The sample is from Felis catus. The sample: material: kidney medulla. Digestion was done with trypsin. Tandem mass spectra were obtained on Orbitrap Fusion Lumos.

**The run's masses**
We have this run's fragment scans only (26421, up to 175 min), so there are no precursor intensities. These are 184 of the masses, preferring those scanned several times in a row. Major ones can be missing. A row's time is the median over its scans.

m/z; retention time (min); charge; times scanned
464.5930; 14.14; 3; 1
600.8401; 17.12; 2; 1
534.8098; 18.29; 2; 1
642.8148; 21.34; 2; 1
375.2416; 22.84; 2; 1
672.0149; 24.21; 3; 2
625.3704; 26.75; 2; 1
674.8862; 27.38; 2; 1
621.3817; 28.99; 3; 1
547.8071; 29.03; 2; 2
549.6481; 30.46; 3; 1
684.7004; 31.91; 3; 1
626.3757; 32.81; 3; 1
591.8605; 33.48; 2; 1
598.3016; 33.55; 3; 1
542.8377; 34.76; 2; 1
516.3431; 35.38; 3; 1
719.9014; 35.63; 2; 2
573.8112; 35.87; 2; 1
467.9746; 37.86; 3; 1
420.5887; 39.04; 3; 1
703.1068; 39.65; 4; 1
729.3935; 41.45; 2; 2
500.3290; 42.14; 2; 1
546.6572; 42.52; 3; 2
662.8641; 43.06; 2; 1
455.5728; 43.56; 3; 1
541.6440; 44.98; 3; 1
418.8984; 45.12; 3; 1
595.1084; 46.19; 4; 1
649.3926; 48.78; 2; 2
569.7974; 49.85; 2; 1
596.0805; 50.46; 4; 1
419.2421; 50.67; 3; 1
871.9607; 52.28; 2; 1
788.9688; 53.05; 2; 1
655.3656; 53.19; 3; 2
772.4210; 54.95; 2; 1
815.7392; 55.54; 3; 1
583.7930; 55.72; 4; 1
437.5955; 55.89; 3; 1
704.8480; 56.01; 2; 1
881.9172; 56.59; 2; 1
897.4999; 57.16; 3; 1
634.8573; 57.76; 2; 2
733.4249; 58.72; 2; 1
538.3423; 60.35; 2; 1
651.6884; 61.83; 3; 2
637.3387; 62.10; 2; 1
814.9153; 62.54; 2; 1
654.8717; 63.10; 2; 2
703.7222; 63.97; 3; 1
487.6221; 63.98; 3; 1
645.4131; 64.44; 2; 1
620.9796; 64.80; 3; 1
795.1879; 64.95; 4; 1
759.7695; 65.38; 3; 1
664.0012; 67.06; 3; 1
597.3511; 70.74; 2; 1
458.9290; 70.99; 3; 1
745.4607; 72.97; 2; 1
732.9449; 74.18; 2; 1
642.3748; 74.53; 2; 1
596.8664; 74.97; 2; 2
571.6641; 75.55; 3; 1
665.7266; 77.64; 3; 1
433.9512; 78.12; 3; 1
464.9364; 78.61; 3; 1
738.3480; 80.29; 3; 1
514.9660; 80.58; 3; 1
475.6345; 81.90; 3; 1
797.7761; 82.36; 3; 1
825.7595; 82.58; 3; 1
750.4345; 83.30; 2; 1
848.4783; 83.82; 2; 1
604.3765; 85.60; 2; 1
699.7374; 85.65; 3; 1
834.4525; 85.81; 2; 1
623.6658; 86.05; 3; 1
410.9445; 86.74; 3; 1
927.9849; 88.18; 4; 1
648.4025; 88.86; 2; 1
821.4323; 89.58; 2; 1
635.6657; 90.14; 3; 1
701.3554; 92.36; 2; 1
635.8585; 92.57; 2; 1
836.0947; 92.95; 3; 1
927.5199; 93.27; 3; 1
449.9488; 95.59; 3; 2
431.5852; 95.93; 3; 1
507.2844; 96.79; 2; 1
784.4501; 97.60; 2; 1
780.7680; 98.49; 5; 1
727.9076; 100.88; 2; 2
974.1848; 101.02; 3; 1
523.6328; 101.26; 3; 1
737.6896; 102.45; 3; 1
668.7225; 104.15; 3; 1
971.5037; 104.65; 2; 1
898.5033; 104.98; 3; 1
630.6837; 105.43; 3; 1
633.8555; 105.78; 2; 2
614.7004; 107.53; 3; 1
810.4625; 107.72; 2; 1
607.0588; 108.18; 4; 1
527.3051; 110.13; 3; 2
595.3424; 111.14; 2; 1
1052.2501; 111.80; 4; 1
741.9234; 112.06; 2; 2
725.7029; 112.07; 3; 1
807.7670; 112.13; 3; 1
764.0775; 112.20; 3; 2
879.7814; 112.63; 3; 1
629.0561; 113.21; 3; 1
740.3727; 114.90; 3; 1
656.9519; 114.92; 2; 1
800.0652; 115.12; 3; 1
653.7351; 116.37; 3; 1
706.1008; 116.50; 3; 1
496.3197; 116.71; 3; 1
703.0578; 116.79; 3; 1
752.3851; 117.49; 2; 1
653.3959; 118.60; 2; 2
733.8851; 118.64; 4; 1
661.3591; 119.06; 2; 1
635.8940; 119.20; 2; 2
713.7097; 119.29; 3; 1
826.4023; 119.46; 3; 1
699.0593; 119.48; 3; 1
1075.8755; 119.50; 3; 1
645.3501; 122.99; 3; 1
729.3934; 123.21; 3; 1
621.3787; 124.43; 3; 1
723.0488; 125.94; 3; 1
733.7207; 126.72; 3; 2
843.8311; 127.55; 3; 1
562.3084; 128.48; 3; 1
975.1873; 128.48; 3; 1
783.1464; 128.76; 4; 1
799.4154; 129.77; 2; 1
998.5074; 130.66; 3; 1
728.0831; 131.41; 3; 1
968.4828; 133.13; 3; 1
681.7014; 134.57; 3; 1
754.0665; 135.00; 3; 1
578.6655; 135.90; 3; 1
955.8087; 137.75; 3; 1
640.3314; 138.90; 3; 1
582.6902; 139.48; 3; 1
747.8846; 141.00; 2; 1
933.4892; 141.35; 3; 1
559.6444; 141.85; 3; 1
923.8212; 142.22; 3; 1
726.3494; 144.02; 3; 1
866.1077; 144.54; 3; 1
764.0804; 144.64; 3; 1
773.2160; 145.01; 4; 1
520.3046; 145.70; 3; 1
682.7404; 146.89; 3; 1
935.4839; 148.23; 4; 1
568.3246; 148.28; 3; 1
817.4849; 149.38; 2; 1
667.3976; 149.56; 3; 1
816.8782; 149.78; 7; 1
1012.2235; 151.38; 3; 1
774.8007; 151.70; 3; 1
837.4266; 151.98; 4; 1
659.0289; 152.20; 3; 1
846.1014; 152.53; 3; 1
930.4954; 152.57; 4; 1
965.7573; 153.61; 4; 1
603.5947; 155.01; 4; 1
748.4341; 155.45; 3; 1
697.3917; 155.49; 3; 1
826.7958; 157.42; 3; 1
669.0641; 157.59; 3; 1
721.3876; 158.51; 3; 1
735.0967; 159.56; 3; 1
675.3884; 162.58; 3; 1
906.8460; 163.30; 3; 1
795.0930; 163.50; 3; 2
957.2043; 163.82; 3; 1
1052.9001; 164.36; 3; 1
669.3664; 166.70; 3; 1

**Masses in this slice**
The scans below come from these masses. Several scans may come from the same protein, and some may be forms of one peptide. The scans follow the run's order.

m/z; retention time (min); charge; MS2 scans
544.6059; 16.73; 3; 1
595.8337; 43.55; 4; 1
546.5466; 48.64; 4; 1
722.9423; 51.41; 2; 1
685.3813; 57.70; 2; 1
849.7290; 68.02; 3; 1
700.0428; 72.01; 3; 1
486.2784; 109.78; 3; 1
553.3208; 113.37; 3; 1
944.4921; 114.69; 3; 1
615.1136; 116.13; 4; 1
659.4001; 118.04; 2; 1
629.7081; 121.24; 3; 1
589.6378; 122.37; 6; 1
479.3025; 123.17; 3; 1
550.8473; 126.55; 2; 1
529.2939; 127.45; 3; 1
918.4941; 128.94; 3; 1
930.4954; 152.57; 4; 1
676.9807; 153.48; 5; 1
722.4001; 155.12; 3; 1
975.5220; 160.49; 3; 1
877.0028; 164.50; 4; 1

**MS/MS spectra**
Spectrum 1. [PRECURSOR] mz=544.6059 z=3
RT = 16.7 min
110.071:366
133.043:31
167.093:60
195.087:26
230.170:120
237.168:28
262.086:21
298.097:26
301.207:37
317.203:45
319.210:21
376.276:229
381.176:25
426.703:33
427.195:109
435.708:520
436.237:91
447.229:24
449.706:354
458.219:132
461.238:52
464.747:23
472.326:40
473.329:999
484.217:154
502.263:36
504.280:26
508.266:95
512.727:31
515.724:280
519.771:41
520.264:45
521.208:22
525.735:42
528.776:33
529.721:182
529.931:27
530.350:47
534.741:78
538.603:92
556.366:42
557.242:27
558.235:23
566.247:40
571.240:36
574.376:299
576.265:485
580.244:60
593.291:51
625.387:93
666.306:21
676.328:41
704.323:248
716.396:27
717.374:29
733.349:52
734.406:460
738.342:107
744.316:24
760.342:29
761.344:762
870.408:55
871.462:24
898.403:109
Fragment matches:
- 376.276: y1+
- 473.329: y2+
- 237.168: y2++
- 574.376: y3+
- 734.406: y4+
- 871.462: y5+
- 436.237: y5++
- 464.747: y6++
- 528.776: y7++
- 666.306: y9++
- 301.207: b1+
- 461.238: b2+
- 576.265: b3+
- 704.323: b4+
- 761.344: b5+
- 898.403: b6+
- 449.706: b6++
- 529.721: b7++
- 580.244: b8++
- 556.366: y3-H2O+
- 716.396: y4-H2O+
- 717.374: y4-NH3+
- 519.771: y7-H2O++
- 520.264: y7-NH3++
- 744.316: b5-NH3+
- 521.208: b7-NH3++
- 571.240: b8-H2O++
- 676.328: a4+
- 733.349: a5+
- 870.408: a6+
- 538.603: parent-H2O+++
- 167.093: GH-CO internal
- 195.087: GH internal
- 262.086: C[Carbamidomethyl]T internal
- 298.097: HC[Carbamidomethyl] internal
- 110.071: H immonium
- 133.043: C(cam) immonium
- 230.170: tag ion
Shortlist:
* [TMT6plex]-AC[Carbamidomethyl]DQGHC[Carbamidomethyl]TPK[TMT6plex] 0.99

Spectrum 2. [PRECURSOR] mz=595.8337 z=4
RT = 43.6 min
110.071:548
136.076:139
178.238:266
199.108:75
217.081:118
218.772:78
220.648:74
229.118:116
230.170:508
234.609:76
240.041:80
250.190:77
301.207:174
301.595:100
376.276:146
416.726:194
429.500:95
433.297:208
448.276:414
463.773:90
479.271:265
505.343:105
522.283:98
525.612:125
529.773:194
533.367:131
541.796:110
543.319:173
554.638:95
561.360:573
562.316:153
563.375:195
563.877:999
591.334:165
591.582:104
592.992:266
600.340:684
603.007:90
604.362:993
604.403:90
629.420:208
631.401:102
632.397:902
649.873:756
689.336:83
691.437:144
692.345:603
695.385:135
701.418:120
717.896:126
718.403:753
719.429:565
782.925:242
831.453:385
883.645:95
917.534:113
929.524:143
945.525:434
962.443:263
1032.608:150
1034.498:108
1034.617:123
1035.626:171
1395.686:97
Fragment matches:
- 376.276: y1+
- 433.297: y2+
- 604.362: y4+
- 929.524: y7+
- 543.319: y8++
- 600.340: y9++
- 649.873: y10++
- 718.403: y11++
- 479.271: y11+++
- 782.925: y12++
- 522.283: y12+++
- 831.453: y13++
- 301.207: b1+
- 448.276: b2+
- 561.360: b3+
- 632.397: b4+
- 719.429: b5+
- 945.525: b7+
- 541.796: b8++
- 591.334: b9++
- 592.992: b14+++
- 701.418: b5-H2O+
- 717.896: b11-NH3++
- 533.367: a3+
- 604.403: a4+
- 691.437: a5+
- 917.534: a7+
- 591.582: parent-NH3++++
- 229.118: IN[Deamidated] internal
- 110.071: H immonium
- 230.170: tag ion
Shortlist:
* [TMT6plex]-AFLASPEHVNRPIN[Deamidated]GNGK[TMT6plex] 0.85

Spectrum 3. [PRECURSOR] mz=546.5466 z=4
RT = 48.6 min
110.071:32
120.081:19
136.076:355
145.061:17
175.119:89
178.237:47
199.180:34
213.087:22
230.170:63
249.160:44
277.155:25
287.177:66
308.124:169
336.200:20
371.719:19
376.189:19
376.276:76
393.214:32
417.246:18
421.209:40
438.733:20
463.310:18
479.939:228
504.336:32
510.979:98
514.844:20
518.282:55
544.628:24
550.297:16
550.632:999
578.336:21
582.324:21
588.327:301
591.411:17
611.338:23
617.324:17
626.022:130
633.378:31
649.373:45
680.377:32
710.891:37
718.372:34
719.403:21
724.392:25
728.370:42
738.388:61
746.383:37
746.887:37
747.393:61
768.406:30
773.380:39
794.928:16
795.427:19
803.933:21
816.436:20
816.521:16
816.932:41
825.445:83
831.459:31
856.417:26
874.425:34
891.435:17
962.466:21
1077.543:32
Fragment matches:
- 175.119: y1+
- 417.246: y3+
- 287.177: y4++
- 719.403: y10++
- 479.939: y10+++
- 518.282: y11+++
- 825.445: y12++
- 550.632: y12+++
- 588.327: y13+++
- 626.022: y14+++
- 680.377: y15+++
- 145.061: b2+
- 308.124: b3+
- 421.209: b4+
- 891.435: y7-NH3+
- 962.466: y8-NH3+
- 768.406: y11-NH3++
- 816.436: y12-H2O++
- 816.932: y12-NH3++
- 710.891: b11-H2O++
- 393.214: a4+
- 213.087: PD internal
- 249.160: YL-CO internal
- 277.155: YL internal
- 136.076: Y immonium
- 230.170: tag ion
Shortlist:
* SGYLLPDTK[TMT6plex]AYGDRIER 0.99

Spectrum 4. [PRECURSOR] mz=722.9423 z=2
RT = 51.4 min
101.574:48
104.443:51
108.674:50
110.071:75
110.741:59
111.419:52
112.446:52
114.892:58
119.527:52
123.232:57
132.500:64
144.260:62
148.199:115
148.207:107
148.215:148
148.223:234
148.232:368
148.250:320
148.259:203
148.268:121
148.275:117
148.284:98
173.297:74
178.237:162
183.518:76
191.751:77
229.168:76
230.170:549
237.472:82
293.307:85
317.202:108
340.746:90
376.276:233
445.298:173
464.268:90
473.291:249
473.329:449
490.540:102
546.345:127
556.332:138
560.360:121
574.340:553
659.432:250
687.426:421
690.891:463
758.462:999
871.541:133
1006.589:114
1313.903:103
Fragment matches:
- 376.276: y1+
- 473.329: y2+
- 560.360: y3+
- 758.462: y5+
- 871.541: y6+
- 317.202: b1+
- 473.291: b3+
- 574.340: b4+
- 687.426: b5+
- 556.332: b4-H2O+
- 445.298: a3+
- 546.345: a4+
- 659.432: a5+
- 230.170: tag ion
Shortlist:
* [TMT6plex]-SGVTIPTSPK[TMT6plex] 0.99

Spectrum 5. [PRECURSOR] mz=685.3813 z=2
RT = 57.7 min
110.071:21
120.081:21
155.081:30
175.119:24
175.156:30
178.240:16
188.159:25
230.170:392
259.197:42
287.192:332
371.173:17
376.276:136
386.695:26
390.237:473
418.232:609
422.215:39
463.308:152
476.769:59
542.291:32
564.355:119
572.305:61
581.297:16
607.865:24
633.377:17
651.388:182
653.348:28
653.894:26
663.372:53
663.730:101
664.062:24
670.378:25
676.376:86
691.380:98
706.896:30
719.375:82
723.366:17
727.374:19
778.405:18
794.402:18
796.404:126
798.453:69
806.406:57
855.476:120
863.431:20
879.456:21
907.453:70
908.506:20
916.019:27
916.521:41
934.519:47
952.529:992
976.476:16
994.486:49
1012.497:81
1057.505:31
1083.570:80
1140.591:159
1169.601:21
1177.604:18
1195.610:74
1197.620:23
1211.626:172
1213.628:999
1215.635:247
Fragment matches:
- 376.276: y1+
- 463.308: y2+
- 564.355: y3+
- 651.388: y4+
- 798.453: y5+
- 855.476: y6+
- 952.529: y7+
- 476.769: y7++
- 1083.570: y8+
- 542.291: y8++
- 287.192: b1+
- 418.232: b2+
- 572.305: b4+
- 719.375: b5+
- 806.406: b6+
- 907.453: b7+
- 994.486: b8+
- 633.377: y4-H2O+
- 934.519: y7-H2O+
- 976.476: b8-H2O+
- 259.197: a1+
- 390.237: a2+
- 691.380: a5+
- 879.456: a7+
- 676.376: parent-H2O++
- 155.081: PG internal
- 120.081: F immonium
- 230.170: tag ion
Shortlist:
* [TMT6plex]-GMPGFSTSK[TMT6plex] 0.99

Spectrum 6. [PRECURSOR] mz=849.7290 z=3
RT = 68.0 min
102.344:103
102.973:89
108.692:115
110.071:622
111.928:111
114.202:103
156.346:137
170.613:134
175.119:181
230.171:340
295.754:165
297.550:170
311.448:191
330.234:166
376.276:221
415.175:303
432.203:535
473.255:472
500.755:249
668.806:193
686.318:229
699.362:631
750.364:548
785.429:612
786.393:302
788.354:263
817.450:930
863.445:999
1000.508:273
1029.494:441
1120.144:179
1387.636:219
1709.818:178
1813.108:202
Fragment matches:
- 175.119: y1+
- 432.203: y3+
- 699.362: y6+
- 786.393: y7+
- 1029.494: y9+
- 1387.636: y12+
- 473.255: b2+
- 750.364: b5+
- 863.445: b6+
- 1000.508: b7+
- 500.755: b7++
- 788.354: b12++
- 415.175: y3-NH3+
- 686.318: b10-H2O++
- 330.234: a1+
- 110.071: H immonium
- 230.171: tag ion
Shortlist:
* [TMT6plex]-QN[Deamidated]GGYIHC[Carbamidomethyl]TQEGWSPAVPC[Carbamidomethyl]R 0.98

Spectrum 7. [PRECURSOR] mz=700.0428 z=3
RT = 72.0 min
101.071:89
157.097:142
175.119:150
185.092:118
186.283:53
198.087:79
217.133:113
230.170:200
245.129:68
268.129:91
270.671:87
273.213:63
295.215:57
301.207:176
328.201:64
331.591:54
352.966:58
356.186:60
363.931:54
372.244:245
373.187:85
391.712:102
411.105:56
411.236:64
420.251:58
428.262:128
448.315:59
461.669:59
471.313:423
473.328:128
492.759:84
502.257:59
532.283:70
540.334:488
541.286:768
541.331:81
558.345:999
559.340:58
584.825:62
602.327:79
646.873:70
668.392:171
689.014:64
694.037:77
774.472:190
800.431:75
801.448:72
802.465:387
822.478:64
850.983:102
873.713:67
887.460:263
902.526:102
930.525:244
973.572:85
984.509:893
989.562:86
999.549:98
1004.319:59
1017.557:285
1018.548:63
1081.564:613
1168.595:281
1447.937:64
Fragment matches:
- 175.119: y1+
- 428.262: y4+
- 602.327: y6+
- 800.431: y8+
- 887.460: y9+
- 984.509: y10+
- 492.759: y10++
- 1081.564: y11+
- 541.286: y11++
- 1168.595: y12+
- 301.207: b1+
- 372.244: b2+
- 471.313: b3+
- 558.345: b4+
- 802.465: b6+
- 930.525: b7+
- 1017.557: b8+
- 411.236: y4-NH3+
- 391.712: y8-H2O++
- 532.283: y11-H2O++
- 540.334: b4-H2O+
- 999.549: b8-H2O+
- 273.213: a1+
- 774.472: a6+
- 902.526: a7+
- 989.562: a8+
- 694.037: parent-H2O+++
- 157.097: GV internal
- 185.092: SP internal
- 217.133: PF-CO internal
- 245.129: PF internal
- 373.187: PFQ internal
- 101.071: Q immonium
- 230.170: tag ion
Shortlist:
* [TMT6plex]-AAVSPFQSPPSTPSSPGVR 0.99

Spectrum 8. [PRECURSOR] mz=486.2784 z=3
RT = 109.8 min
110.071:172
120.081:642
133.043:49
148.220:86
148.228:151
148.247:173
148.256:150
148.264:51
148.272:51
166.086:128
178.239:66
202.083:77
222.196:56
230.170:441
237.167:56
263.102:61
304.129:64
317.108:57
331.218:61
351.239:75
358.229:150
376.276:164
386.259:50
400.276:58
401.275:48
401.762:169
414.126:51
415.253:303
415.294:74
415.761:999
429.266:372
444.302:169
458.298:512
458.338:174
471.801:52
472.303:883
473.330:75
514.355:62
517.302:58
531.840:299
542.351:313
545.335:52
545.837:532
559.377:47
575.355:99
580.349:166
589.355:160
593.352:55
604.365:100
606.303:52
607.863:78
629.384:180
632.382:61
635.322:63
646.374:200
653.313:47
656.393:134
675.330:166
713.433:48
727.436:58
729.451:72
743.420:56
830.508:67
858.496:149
Fragment matches:
- 166.086: y1+
- 351.239: b2++
- 830.508: b3+
- 415.761: b3++
- 472.303: b4++
- 545.837: b5++
- 589.355: b6++
- 646.374: b7++
- 263.102: y2-NH3+
- 580.349: b6-H2O++
- 120.081: F immonium
- 230.170: tag ion
Shortlist:
* [TMT6plex]-K[TMT6plex]NELFSNF 0.98

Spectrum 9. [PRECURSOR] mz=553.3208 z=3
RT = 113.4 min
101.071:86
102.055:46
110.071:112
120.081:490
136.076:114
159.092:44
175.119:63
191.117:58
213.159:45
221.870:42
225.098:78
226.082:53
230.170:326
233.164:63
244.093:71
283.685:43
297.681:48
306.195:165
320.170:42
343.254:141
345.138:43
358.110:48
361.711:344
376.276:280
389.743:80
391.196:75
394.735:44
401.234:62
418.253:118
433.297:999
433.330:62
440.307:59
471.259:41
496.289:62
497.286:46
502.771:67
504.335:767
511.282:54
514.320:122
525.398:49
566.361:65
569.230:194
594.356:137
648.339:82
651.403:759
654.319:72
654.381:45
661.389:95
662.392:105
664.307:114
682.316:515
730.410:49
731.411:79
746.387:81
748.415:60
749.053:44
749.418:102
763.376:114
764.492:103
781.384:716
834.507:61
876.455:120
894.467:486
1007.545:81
Fragment matches:
- 376.276: y1+
- 433.297: y2+
- 504.335: y3+
- 651.403: y4+
- 764.492: y5+
- 225.098: b2+
- 569.230: b5+
- 682.316: b6+
- 781.384: b7+
- 391.196: b7++
- 894.467: b8+
- 1007.545: b9+
- 664.307: b6-H2O+
- 763.376: b7-H2O+
- 876.455: b8-H2O+
- 654.319: a6+
- 213.159: LV internal
- 244.093: DQ internal
- 345.138: TDQ internal
- 101.071: Q immonium
- 110.071: H immonium
- 120.081: F immonium
- 230.170: tag ion
Shortlist:
* SHTDQLVLIFAGK[TMT6plex] 0.99

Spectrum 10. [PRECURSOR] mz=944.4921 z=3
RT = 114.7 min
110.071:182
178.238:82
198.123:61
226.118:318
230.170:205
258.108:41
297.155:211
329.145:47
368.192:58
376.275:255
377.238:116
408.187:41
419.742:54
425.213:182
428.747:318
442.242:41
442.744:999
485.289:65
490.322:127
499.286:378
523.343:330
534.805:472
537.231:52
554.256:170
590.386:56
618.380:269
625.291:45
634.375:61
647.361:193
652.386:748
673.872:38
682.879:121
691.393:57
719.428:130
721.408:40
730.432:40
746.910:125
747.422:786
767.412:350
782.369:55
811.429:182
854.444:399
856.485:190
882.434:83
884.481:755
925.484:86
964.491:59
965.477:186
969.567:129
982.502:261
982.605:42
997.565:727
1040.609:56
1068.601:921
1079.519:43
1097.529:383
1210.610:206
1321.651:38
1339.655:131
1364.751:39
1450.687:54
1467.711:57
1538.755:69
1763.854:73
Fragment matches:
- 376.275: y1+
- 523.343: y2+
- 652.386: y3+
- 767.412: y4+
- 854.444: y5+
- 982.502: y6+
- 1097.529: y7+
- 1210.610: y8+
- 1339.655: y9+
- 1467.711: y10+
- 1538.755: y11+
- 1763.854: y13+
- 882.434: y13++
- 377.238: b1+
- 490.322: b2+
- 618.380: b3+
- 747.422: b4+
- 884.481: b5+
- 442.744: b5++
- 997.565: b6+
- 499.286: b6++
- 1068.601: b7+
- 534.805: b7++
- 647.361: b9++
- 1364.751: b10+
- 682.879: b10++
- 746.910: b11++
- 811.429: b12++
- 925.484: b14++
- 634.375: y3-H2O+
- 964.491: y6-H2O+
- 965.477: y6-NH3+
- 1079.519: y7-H2O+
- 1321.651: y9-H2O+
- 1450.687: y10-NH3+
- 673.872: b10-H2O++
- 590.386: a3+
- 719.428: a4+
- 856.485: a5+
- 969.567: a6+
- 1040.609: a7+
- 198.123: PQ-CO internal
- 226.118: PQ internal
- 258.108: QE internal
- 297.155: APQ internal
- 329.145: AQE internal
- 368.192: APQA internal
- 425.213: PQAQ internal
- 554.256: PQAQE internal
- 110.071: H immonium
- 230.170: tag ion
Shortlist:
* [TMT6plex]-FLQEHLAPQAQEIDQSN[Deamidated]EFK[TMT6plex] 0.99

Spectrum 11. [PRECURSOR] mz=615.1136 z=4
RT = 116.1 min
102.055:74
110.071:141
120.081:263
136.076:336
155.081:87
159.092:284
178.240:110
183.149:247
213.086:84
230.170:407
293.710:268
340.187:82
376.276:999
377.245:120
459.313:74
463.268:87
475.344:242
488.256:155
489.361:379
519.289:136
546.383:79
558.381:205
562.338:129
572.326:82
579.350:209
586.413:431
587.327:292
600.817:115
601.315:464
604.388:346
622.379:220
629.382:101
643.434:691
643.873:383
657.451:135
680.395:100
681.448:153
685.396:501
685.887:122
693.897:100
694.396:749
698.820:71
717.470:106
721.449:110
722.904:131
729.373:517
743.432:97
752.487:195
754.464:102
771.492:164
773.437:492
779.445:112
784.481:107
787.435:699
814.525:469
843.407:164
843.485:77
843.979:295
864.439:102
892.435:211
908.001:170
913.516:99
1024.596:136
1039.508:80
Fragment matches:
- 376.276: y1+
- 489.361: y2+
- 586.413: y3+
- 293.710: y3++
- 643.434: y4+
- 771.492: y5+
- 488.256: b2+
- 587.327: b3+
- 579.350: b6++
- 643.873: b7++
- 694.396: b8++
- 787.435: b9++
- 843.979: b10++
- 908.001: b11++
- 754.464: y5-NH3+
- 685.396: b8-H2O++
- 685.887: b8-NH3++
- 155.081: GP internal
- 102.055: E immonium
- 159.092: W immonium
- 230.170: tag ion
Shortlist:
* [TMT6plex]-EEVVNK[TMT6plex]ETWLQGPLK[TMT6plex] 0.99

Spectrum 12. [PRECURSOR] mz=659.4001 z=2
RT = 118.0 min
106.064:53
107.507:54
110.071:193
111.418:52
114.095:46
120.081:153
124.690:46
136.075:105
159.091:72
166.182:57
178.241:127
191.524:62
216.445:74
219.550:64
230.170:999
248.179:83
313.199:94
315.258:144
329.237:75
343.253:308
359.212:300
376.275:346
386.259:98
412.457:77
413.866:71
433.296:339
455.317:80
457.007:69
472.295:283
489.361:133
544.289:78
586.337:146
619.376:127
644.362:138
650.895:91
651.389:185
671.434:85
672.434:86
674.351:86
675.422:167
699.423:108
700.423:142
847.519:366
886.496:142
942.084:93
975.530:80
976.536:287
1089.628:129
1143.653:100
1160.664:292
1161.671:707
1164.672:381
Fragment matches:
- 376.275: y1+
- 433.296: y2+
- 619.376: y3+
- 343.253: b1+
- 472.295: b2+
- 586.337: b3+
- 699.423: b4+
- 315.258: a1+
- 159.091: W immonium
- 230.170: tag ion
Shortlist:
* [TMT6plex]-LENLWGK[TMT6plex] 0.99

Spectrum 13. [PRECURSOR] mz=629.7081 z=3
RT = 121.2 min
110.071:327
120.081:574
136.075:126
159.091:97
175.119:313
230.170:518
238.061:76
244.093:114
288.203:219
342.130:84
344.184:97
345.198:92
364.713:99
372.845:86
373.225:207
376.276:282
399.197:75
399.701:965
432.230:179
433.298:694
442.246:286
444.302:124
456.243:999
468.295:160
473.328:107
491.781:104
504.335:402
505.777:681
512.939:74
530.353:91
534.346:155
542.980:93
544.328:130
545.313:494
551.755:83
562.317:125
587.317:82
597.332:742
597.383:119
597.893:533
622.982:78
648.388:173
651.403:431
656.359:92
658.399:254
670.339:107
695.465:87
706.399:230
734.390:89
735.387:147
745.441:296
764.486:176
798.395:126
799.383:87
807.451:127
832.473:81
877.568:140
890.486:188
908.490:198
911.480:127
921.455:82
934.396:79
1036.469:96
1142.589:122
Against scan 9, the neutral mass is about 229.16 Da heavier. The peaks in common include that scan's y1+, y2+, y3+, y4+ and y5+. Shifted by that mass, divided by the ion's charge: that scan's b5+ to 798.395, b6+ to 911.480, b7++ to 505.777.
Fragment matches:
- 376.276: y1+
- 433.298: y2+
- 504.335: y3+
- 651.403: y4+
- 764.486: y5+
- 877.568: y6+
- 670.339: b4+
- 798.395: b5+
- 399.701: b5++
- 911.480: b6+
- 456.243: b6++
- 505.777: b7++
- 562.317: b8++
- 658.399: y10-NH3++
- 244.093: DQ internal
- 110.071: H immonium
- 120.081: F immonium
- 230.170: tag ion
Shortlist:
* [TMT6plex]-SHTDQLVLIFAGK[TMT6plex] 0.99

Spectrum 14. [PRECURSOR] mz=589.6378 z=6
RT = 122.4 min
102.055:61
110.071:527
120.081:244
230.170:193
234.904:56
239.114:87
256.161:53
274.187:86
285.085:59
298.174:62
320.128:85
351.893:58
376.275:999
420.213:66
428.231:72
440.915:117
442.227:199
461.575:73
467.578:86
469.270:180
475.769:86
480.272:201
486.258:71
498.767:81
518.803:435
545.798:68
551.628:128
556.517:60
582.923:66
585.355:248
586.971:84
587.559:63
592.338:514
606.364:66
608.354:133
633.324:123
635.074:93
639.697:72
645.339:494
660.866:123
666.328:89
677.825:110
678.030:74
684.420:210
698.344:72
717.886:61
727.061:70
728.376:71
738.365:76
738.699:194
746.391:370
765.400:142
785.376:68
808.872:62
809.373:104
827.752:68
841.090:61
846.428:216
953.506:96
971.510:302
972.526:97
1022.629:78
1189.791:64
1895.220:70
Fragment matches:
- 469.270: y5++
- 518.803: y6++
- 592.338: y7++
- 660.866: y8++
- 440.915: y8+++
- 717.886: y9++
- 639.697: y13+++
- 678.030: y14+++
- 727.061: y15+++
- 765.400: y16+++
- 846.428: y19+++
- 645.339: b5+
- 746.391: b6+
- 442.227: b7++
- 498.767: b8++
- 677.825: b12++
- 808.872: b14++
- 738.365: b19+++
- 728.376: b6-H2O+
- 239.114: TH internal
- 102.055: E immonium
- 110.071: H immonium
- 120.081: F immonium
- 230.170: tag ion
- 738.699: b19+++ isotope
- 809.373: b14++ isotope
Shortlist:
* [TMT6plex]-ATAGDTHLGGEDFDNRLVNHFVEEFK[TMT6plex]R 0.99

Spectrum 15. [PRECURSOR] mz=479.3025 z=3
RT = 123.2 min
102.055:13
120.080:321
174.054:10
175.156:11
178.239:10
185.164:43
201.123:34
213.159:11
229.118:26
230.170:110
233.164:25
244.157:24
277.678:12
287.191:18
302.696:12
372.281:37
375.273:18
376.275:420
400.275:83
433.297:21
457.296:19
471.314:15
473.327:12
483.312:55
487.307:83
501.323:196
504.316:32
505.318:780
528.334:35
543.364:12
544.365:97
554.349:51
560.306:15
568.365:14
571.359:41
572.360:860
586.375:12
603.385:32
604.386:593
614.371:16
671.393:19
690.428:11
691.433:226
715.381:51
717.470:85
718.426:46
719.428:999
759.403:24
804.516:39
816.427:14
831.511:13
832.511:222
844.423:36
Fragment matches:
- 376.275: y1+
- 505.318: y2+
- 604.386: y3+
- 302.696: y3++
- 717.470: y4+
- 287.191: b1+
- 400.275: b2+
- 501.323: b3+
- 572.360: b4+
- 719.428: b5+
- 832.511: b6+
- 487.307: y2-H2O+
- 244.157: y2-H2O++
- 586.375: y3-H2O+
- 483.312: b3-H2O+
- 554.349: b4-H2O+
- 372.281: a2+
- 473.327: a3+
- 544.365: a4+
- 691.433: a5+
- 804.516: a6+
- 185.164: IV-CO internal
- 201.123: VE-CO internal
- 213.159: IV internal
- 229.118: VE internal
- 102.055: E immonium
- 120.080: F immonium
- 230.170: tag ion
Shortlist:
* [TMT6plex]-GITAFIVEK[TMT6plex] 0.99

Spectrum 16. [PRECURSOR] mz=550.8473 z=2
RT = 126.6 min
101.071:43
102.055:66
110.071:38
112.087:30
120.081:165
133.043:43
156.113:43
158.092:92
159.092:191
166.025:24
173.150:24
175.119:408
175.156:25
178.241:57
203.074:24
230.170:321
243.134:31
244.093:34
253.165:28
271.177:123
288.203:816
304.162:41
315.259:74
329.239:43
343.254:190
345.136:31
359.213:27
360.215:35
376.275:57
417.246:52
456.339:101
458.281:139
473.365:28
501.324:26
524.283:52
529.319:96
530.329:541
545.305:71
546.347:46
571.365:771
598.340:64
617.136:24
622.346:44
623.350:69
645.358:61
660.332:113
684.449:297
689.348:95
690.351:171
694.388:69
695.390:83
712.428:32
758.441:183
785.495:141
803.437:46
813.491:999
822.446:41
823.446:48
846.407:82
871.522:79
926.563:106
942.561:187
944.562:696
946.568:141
Fragment matches:
- 175.119: y1+
- 288.203: y2+
- 417.246: y3+
- 530.329: y4+
- 645.358: y5+
- 758.441: y6+
- 343.254: b1+
- 456.339: b2+
- 571.365: b3+
- 684.449: b4+
- 813.491: b5+
- 158.092: y1-NH3+
- 271.177: y2-NH3+
- 315.259: a1+
- 785.495: a5+
- 243.134: LE internal
- 102.055: E immonium
- 112.087: R-NH3 immonium
- 230.170: tag ion
Shortlist:
* [TMT6plex]-LLDLELR 0.99

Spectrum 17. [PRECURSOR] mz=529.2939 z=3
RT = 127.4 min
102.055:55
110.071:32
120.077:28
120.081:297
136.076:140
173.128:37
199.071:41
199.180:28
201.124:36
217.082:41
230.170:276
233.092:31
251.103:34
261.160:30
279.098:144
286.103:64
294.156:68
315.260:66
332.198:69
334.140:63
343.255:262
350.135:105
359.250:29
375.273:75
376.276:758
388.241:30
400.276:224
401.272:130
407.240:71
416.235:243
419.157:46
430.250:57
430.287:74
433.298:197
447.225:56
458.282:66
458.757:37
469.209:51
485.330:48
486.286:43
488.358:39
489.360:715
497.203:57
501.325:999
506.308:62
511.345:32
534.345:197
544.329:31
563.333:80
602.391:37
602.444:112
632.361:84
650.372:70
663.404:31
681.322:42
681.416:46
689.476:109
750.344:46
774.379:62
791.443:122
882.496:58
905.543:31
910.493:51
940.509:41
Fragment matches:
- 376.276: y1+
- 489.360: y2+
- 602.444: y3+
- 689.476: y4+
- 905.543: y6+
- 279.098: b2+
- 350.135: b3+
- 497.203: b4+
- 681.322: b6+
- 359.250: y1-NH3+
- 750.344: b7-H2O+
- 251.103: a2+
- 469.209: a4+
- 332.198: AFL internal
- 334.140: DAF internal
- 447.225: DAFL internal
- 102.055: E immonium
- 120.081: F immonium
- 136.076: Y immonium
- 230.170: tag ion
Shortlist:
* YDAFLASESLIK[TMT6plex] 0.99

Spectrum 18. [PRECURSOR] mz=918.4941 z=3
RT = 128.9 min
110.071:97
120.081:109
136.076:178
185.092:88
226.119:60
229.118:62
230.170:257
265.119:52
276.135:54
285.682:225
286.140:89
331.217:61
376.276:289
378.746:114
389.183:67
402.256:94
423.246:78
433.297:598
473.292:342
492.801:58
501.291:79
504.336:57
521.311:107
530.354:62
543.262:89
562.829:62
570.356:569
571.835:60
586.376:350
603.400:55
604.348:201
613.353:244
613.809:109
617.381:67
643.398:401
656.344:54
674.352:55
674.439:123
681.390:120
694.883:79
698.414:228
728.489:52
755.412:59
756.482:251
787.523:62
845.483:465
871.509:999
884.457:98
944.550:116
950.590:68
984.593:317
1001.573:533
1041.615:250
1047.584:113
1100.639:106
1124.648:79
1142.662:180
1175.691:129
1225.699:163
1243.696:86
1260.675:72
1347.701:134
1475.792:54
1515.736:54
Fragment matches:
- 376.276: y1+
- 433.297: y2+
- 570.356: y3+
- 285.682: y3++
- 698.414: y4+
- 845.483: y5+
- 423.246: y5++
- 944.550: y6+
- 1001.573: y7+
- 501.291: y7++
- 1100.639: y8+
- 1260.675: y9+
- 1347.701: y10+
- 674.352: y10++
- 331.217: b1+
- 402.256: b2+
- 473.292: b3+
- 586.376: b4+
- 643.398: b5+
- 756.482: b6+
- 871.509: b7+
- 984.593: b8+
- 1041.615: b9+
- 1142.662: b10+
- 681.390: y4-NH3+
- 1124.648: b10-H2O+
- 1225.699: b11-H2O+
- 1475.792: b13-H2O+
- 728.489: a6+
- 229.118: ID internal
- 265.119: TY internal
- 276.135: FQ internal
- 286.140: GID internal
- 110.071: H immonium
- 120.081: F immonium
- 136.076: Y immonium
- 230.170: tag ion
Shortlist:
* [TMT6plex]-TAAIGIDLGTTYSC[Carbamidomethyl]VGVFQHGK[TMT6plex] 0.99

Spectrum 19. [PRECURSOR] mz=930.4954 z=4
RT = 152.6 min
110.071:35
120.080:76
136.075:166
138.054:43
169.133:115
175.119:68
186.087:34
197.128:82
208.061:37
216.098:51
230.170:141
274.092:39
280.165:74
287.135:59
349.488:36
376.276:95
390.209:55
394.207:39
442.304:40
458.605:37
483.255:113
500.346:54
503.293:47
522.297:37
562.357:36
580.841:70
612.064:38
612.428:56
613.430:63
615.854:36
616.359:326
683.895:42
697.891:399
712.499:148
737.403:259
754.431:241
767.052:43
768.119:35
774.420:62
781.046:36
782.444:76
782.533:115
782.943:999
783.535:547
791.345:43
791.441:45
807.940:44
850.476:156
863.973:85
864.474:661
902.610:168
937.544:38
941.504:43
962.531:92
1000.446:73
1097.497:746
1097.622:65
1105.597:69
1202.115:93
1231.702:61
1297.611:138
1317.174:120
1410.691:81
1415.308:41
Fragment matches:
- 175.119: y1+
- 390.209: y3+
- 1000.446: y8+
- 1097.497: y9+
- 1297.611: y11+
- 1410.691: y12+
- 580.841: b6++
- 1231.702: b7+
- 616.359: b7++
- 697.891: b8++
- 754.431: b9++
- 782.943: b10++
- 864.474: b11++
- 962.531: b13++
- 1105.597: b16++
- 169.133: PV-CO internal
- 186.087: NA internal
- 197.128: PV internal
- 216.098: TN internal
- 287.135: TNA internal
- 483.255: PVTNA internal
- 120.080: F immonium
- 136.075: Y immonium
- 230.170: tag ion
Shortlist:
* [TMT6plex]-MK[TMT6plex]EIAEAYLGYPVTNAVITVPAYFNDSQR 0.99

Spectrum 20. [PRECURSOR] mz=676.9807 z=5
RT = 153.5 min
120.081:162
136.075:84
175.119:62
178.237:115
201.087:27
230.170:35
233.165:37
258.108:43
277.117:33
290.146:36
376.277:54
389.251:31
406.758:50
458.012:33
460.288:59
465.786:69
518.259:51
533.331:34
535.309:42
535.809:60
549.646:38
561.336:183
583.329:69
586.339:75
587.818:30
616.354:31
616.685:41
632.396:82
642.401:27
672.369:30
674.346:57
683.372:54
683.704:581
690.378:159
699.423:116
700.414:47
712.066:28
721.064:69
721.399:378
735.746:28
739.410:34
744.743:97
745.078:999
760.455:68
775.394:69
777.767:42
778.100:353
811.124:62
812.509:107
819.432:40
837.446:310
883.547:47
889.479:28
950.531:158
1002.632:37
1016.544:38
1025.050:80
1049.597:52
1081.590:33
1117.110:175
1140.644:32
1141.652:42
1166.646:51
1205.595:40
Fragment matches:
- 175.119: y1+
- 389.251: y3+
- 460.288: y4+
- 561.336: y5+
- 690.378: y6+
- 837.446: y7+
- 950.531: y8+
- 1049.597: y9+
- 465.786: b4++
- 587.818: b6++
- 549.646: b8+++
- 583.329: b9+++
- 616.354: b10+++
- 1025.050: b12++
- 683.704: b12+++
- 1081.590: b13++
- 721.399: b13+++
- 1117.110: b14++
- 745.078: b14+++
- 1166.646: b15++
- 778.100: b15+++
- 811.124: b16+++
- 672.369: y6-H2O+
- 819.432: y7-H2O+
- 1016.544: b12-NH3++
- 277.117: FE internal
- 120.081: F immonium
- 230.170: tag ion
- 616.685: b10+++ isotope
Shortlist:
* [TMT6plex]-VK[TMT6plex]EDEDDK[TMT6plex]TVSDLAVVLFETATLR 0.99

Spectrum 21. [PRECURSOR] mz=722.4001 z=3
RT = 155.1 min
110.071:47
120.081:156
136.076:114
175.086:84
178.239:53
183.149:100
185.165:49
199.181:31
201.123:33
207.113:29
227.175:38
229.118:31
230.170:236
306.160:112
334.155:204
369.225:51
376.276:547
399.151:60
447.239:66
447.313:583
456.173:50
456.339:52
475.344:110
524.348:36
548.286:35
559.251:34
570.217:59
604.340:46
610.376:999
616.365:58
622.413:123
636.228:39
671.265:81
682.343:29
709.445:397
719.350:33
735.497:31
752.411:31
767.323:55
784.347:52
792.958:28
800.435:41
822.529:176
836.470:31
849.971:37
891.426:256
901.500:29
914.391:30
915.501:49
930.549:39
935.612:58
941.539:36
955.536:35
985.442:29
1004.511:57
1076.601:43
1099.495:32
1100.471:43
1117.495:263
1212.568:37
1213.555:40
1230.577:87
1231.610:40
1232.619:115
Fragment matches:
- 376.276: y1+
- 447.313: y2+
- 610.376: y3+
- 709.445: y4+
- 822.529: y5+
- 935.612: y6+
- 334.155: b2+
- 447.239: b3+
- 548.286: b4+
- 719.350: b6+
- 1117.495: b10+
- 1230.577: b11+
- 985.442: b9-NH3+
- 1100.471: b10-NH3+
- 1212.568: b11-H2O+
- 1213.555: b11-NH3+
- 306.160: a2+
- 199.181: IL-CO internal
- 201.123: DI-CO internal
- 227.175: IL internal
- 229.118: DI internal
- 399.151: PDAD internal
- 120.081: F immonium
- 136.076: Y immonium
- 230.170: tag ion
Shortlist:
* FWITNGPDADILLVYAK[TMT6plex] 0.99

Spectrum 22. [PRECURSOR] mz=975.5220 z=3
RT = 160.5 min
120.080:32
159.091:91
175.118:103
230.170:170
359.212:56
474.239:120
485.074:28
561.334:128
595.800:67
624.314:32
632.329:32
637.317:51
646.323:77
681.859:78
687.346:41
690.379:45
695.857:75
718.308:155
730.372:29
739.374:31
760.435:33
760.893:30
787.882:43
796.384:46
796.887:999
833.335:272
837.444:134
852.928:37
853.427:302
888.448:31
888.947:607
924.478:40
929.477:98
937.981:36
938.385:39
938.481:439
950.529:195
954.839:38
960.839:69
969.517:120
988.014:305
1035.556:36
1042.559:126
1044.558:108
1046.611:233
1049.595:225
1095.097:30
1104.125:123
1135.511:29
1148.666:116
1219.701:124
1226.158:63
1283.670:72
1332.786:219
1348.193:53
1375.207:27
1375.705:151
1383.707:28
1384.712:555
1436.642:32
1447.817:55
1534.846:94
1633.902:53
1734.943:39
Compared with scan 20, this peptide measures about 456.32 Da lighter. Shared peaks include scan 20's y1+, y5+, y6+, y7+, y8+ and y9+. Moved by the same mass, divided by the ion's charge: that scan's b12++ to 796.887 (b10++ here), b13++ to 853.427 (b11++ here), b14++ to 888.947 (b12++ here), b15++ to 938.481 (b13++ here).
Fragment matches:
- 175.118: y1+
- 561.334: y5+
- 690.379: y6+
- 837.444: y7+
- 950.529: y8+
- 1049.595: y9+
- 1148.666: y10+
- 1219.701: y11+
- 1332.786: y12+
- 1447.817: y13+
- 1534.846: y14+
- 1633.902: y15+
- 1046.611: y17++
- 1104.125: y18++
- 1226.158: y20++
- 1283.670: y21++
- 359.212: b1+
- 474.239: b2+
- 718.308: b4+
- 833.335: b5+
- 595.800: b6++
- 646.323: b7++
- 695.857: b8++
- 739.374: b9++
- 796.887: b10++
- 853.427: b11++
- 888.947: b12++
- 938.481: b13++
- 988.014: b14++
- 1044.558: b15++
- 637.317: b7-H2O++
- 687.346: b8-NH3++
- 730.372: b9-H2O++
- 787.882: b10-H2O++
- 929.477: b13-H2O++
- 1035.556: b15-H2O++
- 969.517: parent-H2O+++
- 120.080: F immonium
- 230.170: tag ion
Shortlist:
* [TMT6plex]-EDEDDK[TMT6plex]TVSDLAVVLFETATLR 0.99

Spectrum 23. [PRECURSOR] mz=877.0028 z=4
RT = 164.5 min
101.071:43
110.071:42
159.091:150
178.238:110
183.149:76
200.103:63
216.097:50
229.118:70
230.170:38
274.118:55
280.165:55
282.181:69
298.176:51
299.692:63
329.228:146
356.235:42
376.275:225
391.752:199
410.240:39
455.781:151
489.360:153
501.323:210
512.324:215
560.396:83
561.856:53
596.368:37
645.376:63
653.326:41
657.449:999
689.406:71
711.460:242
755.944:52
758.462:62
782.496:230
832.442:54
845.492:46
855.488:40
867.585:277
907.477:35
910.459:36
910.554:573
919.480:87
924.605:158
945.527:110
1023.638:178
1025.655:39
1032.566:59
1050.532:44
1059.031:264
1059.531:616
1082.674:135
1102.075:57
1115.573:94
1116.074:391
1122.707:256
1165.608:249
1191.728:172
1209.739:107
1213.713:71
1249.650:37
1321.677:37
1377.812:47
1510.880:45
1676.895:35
Fragment matches:
- 376.275: y1+
- 489.360: y2+
- 560.396: y3+
- 657.449: y4+
- 329.228: y4++
- 867.585: y6+
- 924.605: y7+
- 1025.655: y8+
- 1082.674: y9+
- 1213.713: y10+
- 1510.880: y13+
- 755.944: y13++
- 501.323: b3+
- 711.460: b5+
- 782.496: b6+
- 910.554: b7+
- 1023.638: b8+
- 1122.707: b9+
- 1209.739: b10+
- 1191.728: b10-H2O+
- 1377.812: b11-H2O+
- 200.103: AQ internal
- 216.097: SQ internal
- 229.118: VE internal
- 274.118: SW internal
- 280.165: PSI-H2O internal
- 282.181: PLA internal
- 298.176: PSI internal
- 410.240: PLAQ internal
- 101.071: Q immonium
- 159.091: W immonium
- 230.170: tag ion
Shortlist:
* [TMT6plex]-GLTPLAQIVSWSQVGVEPSIMGTGPIPAIK[TMT6plex] 0.99

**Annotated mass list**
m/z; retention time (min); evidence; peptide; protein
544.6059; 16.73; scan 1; [TMT6plex]-AC[Carbamidomethyl]DQGHC[Carbamidomethyl]TPK[TMT6plex]; IVD
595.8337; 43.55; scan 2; [TMT6plex]-AFLASPEHVNRPIN[Deamidated]GNGK[TMT6plex]; GSTP1
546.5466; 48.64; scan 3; SGYLLPDTK[TMT6plex]AYGDRIER; HSP90B1
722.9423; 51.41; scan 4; [TMT6plex]-SGVTIPTSPK[TMT6plex]; PDCD4
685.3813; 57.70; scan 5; [TMT6plex]-GMPGFSTSK[TMT6plex]; IVD
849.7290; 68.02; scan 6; [TMT6plex]-QN[Deamidated]GGYIHC[Carbamidomethyl]TQEGWSPAVPC[Carbamidomethyl]R; Sushi domain-containing protein (A0ABI7ZLC8)
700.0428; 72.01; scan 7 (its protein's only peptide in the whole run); [TMT6plex]-AAVSPFQSPPSTPSSPGVR; RCSD1 (rests on one peptide)
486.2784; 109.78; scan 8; [TMT6plex]-K[TMT6plex]NELFSNF; SLC9A3R1
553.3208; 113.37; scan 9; SHTDQLVLIFAGK[TMT6plex]; UBQLN1
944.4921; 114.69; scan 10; [TMT6plex]-FLQEHLAPQAQEIDQSN[Deamidated]EFK[TMT6plex]; IVD
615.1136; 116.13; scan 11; [TMT6plex]-EEVVNK[TMT6plex]ETWLQGPLK[TMT6plex]; GSTP1
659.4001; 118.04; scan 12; [TMT6plex]-LENLWGK[TMT6plex]; LGALS3
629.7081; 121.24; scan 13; [TMT6plex]-SHTDQLVLIFAGK[TMT6plex]; UBQLN1
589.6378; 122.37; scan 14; [TMT6plex]-ATAGDTHLGGEDFDNRLVNHFVEEFK[TMT6plex]R; Heat shock protein family A (Hsp70) member 1B (A0ABI7Y0D6)
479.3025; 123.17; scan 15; [TMT6plex]-GITAFIVEK[TMT6plex]; IVD
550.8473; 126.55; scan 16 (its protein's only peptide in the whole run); [TMT6plex]-LLDLELR; CSAD (rests on one peptide)
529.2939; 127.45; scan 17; YDAFLASESLIK[TMT6plex]; RPL10A
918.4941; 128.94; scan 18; [TMT6plex]-TAAIGIDLGTTYSC[Carbamidomethyl]VGVFQHGK[TMT6plex]; Heat shock protein family A (Hsp70) member 1B (A0ABI7Y0D6)
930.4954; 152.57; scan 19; [TMT6plex]-MK[TMT6plex]EIAEAYLGYPVTNAVITVPAYFNDSQR; Heat shock protein family A (Hsp70) member 1B (A0ABI7Y0D6)
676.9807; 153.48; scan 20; [TMT6plex]-VK[TMT6plex]EDEDDK[TMT6plex]TVSDLAVVLFETATLR; HSP90B1
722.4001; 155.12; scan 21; FWITNGPDADILLVYAK[TMT6plex]; IVD
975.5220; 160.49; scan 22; [TMT6plex]-EDEDDK[TMT6plex]TVSDLAVVLFETATLR; HSP90B1
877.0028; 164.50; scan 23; [TMT6plex]-GLTPLAQIVSWSQVGVEPSIMGTGPIPAIK[TMT6plex]; HMGCLL1

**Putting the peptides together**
- Scans 1, 5, 10, 15 and 21: 5 peptides of Isovaleryl-CoA dehydrogenase, mitochondrial (IVD, A0ABI7Y7Z3). These scans cover residues 62-81, 200-216, 227-244 and 352-361 of its 429 residues.
- Scans 2 and 11: 2 peptides of glutathione transferase (GSTP1, A0ABI7Z468). These scans cover residues 259-273 and 420-437 of its 438 residues.
- Scans 3, 20 and 22: 3 peptides of Histidine kinase/HSP90-like ATPase domain-containing protein (HSP90B1, A0ABI7Y6V5). These scans cover residues 617-657 of its 720 residues.
- Scans 14, 18 and 19: 3 peptides of Heat shock protein family A (Hsp70) member 1B (LOC105260573, A0ABI7Y0D6). These scans cover residues 4-25, 127-155 and 221-247 of its 641 residues.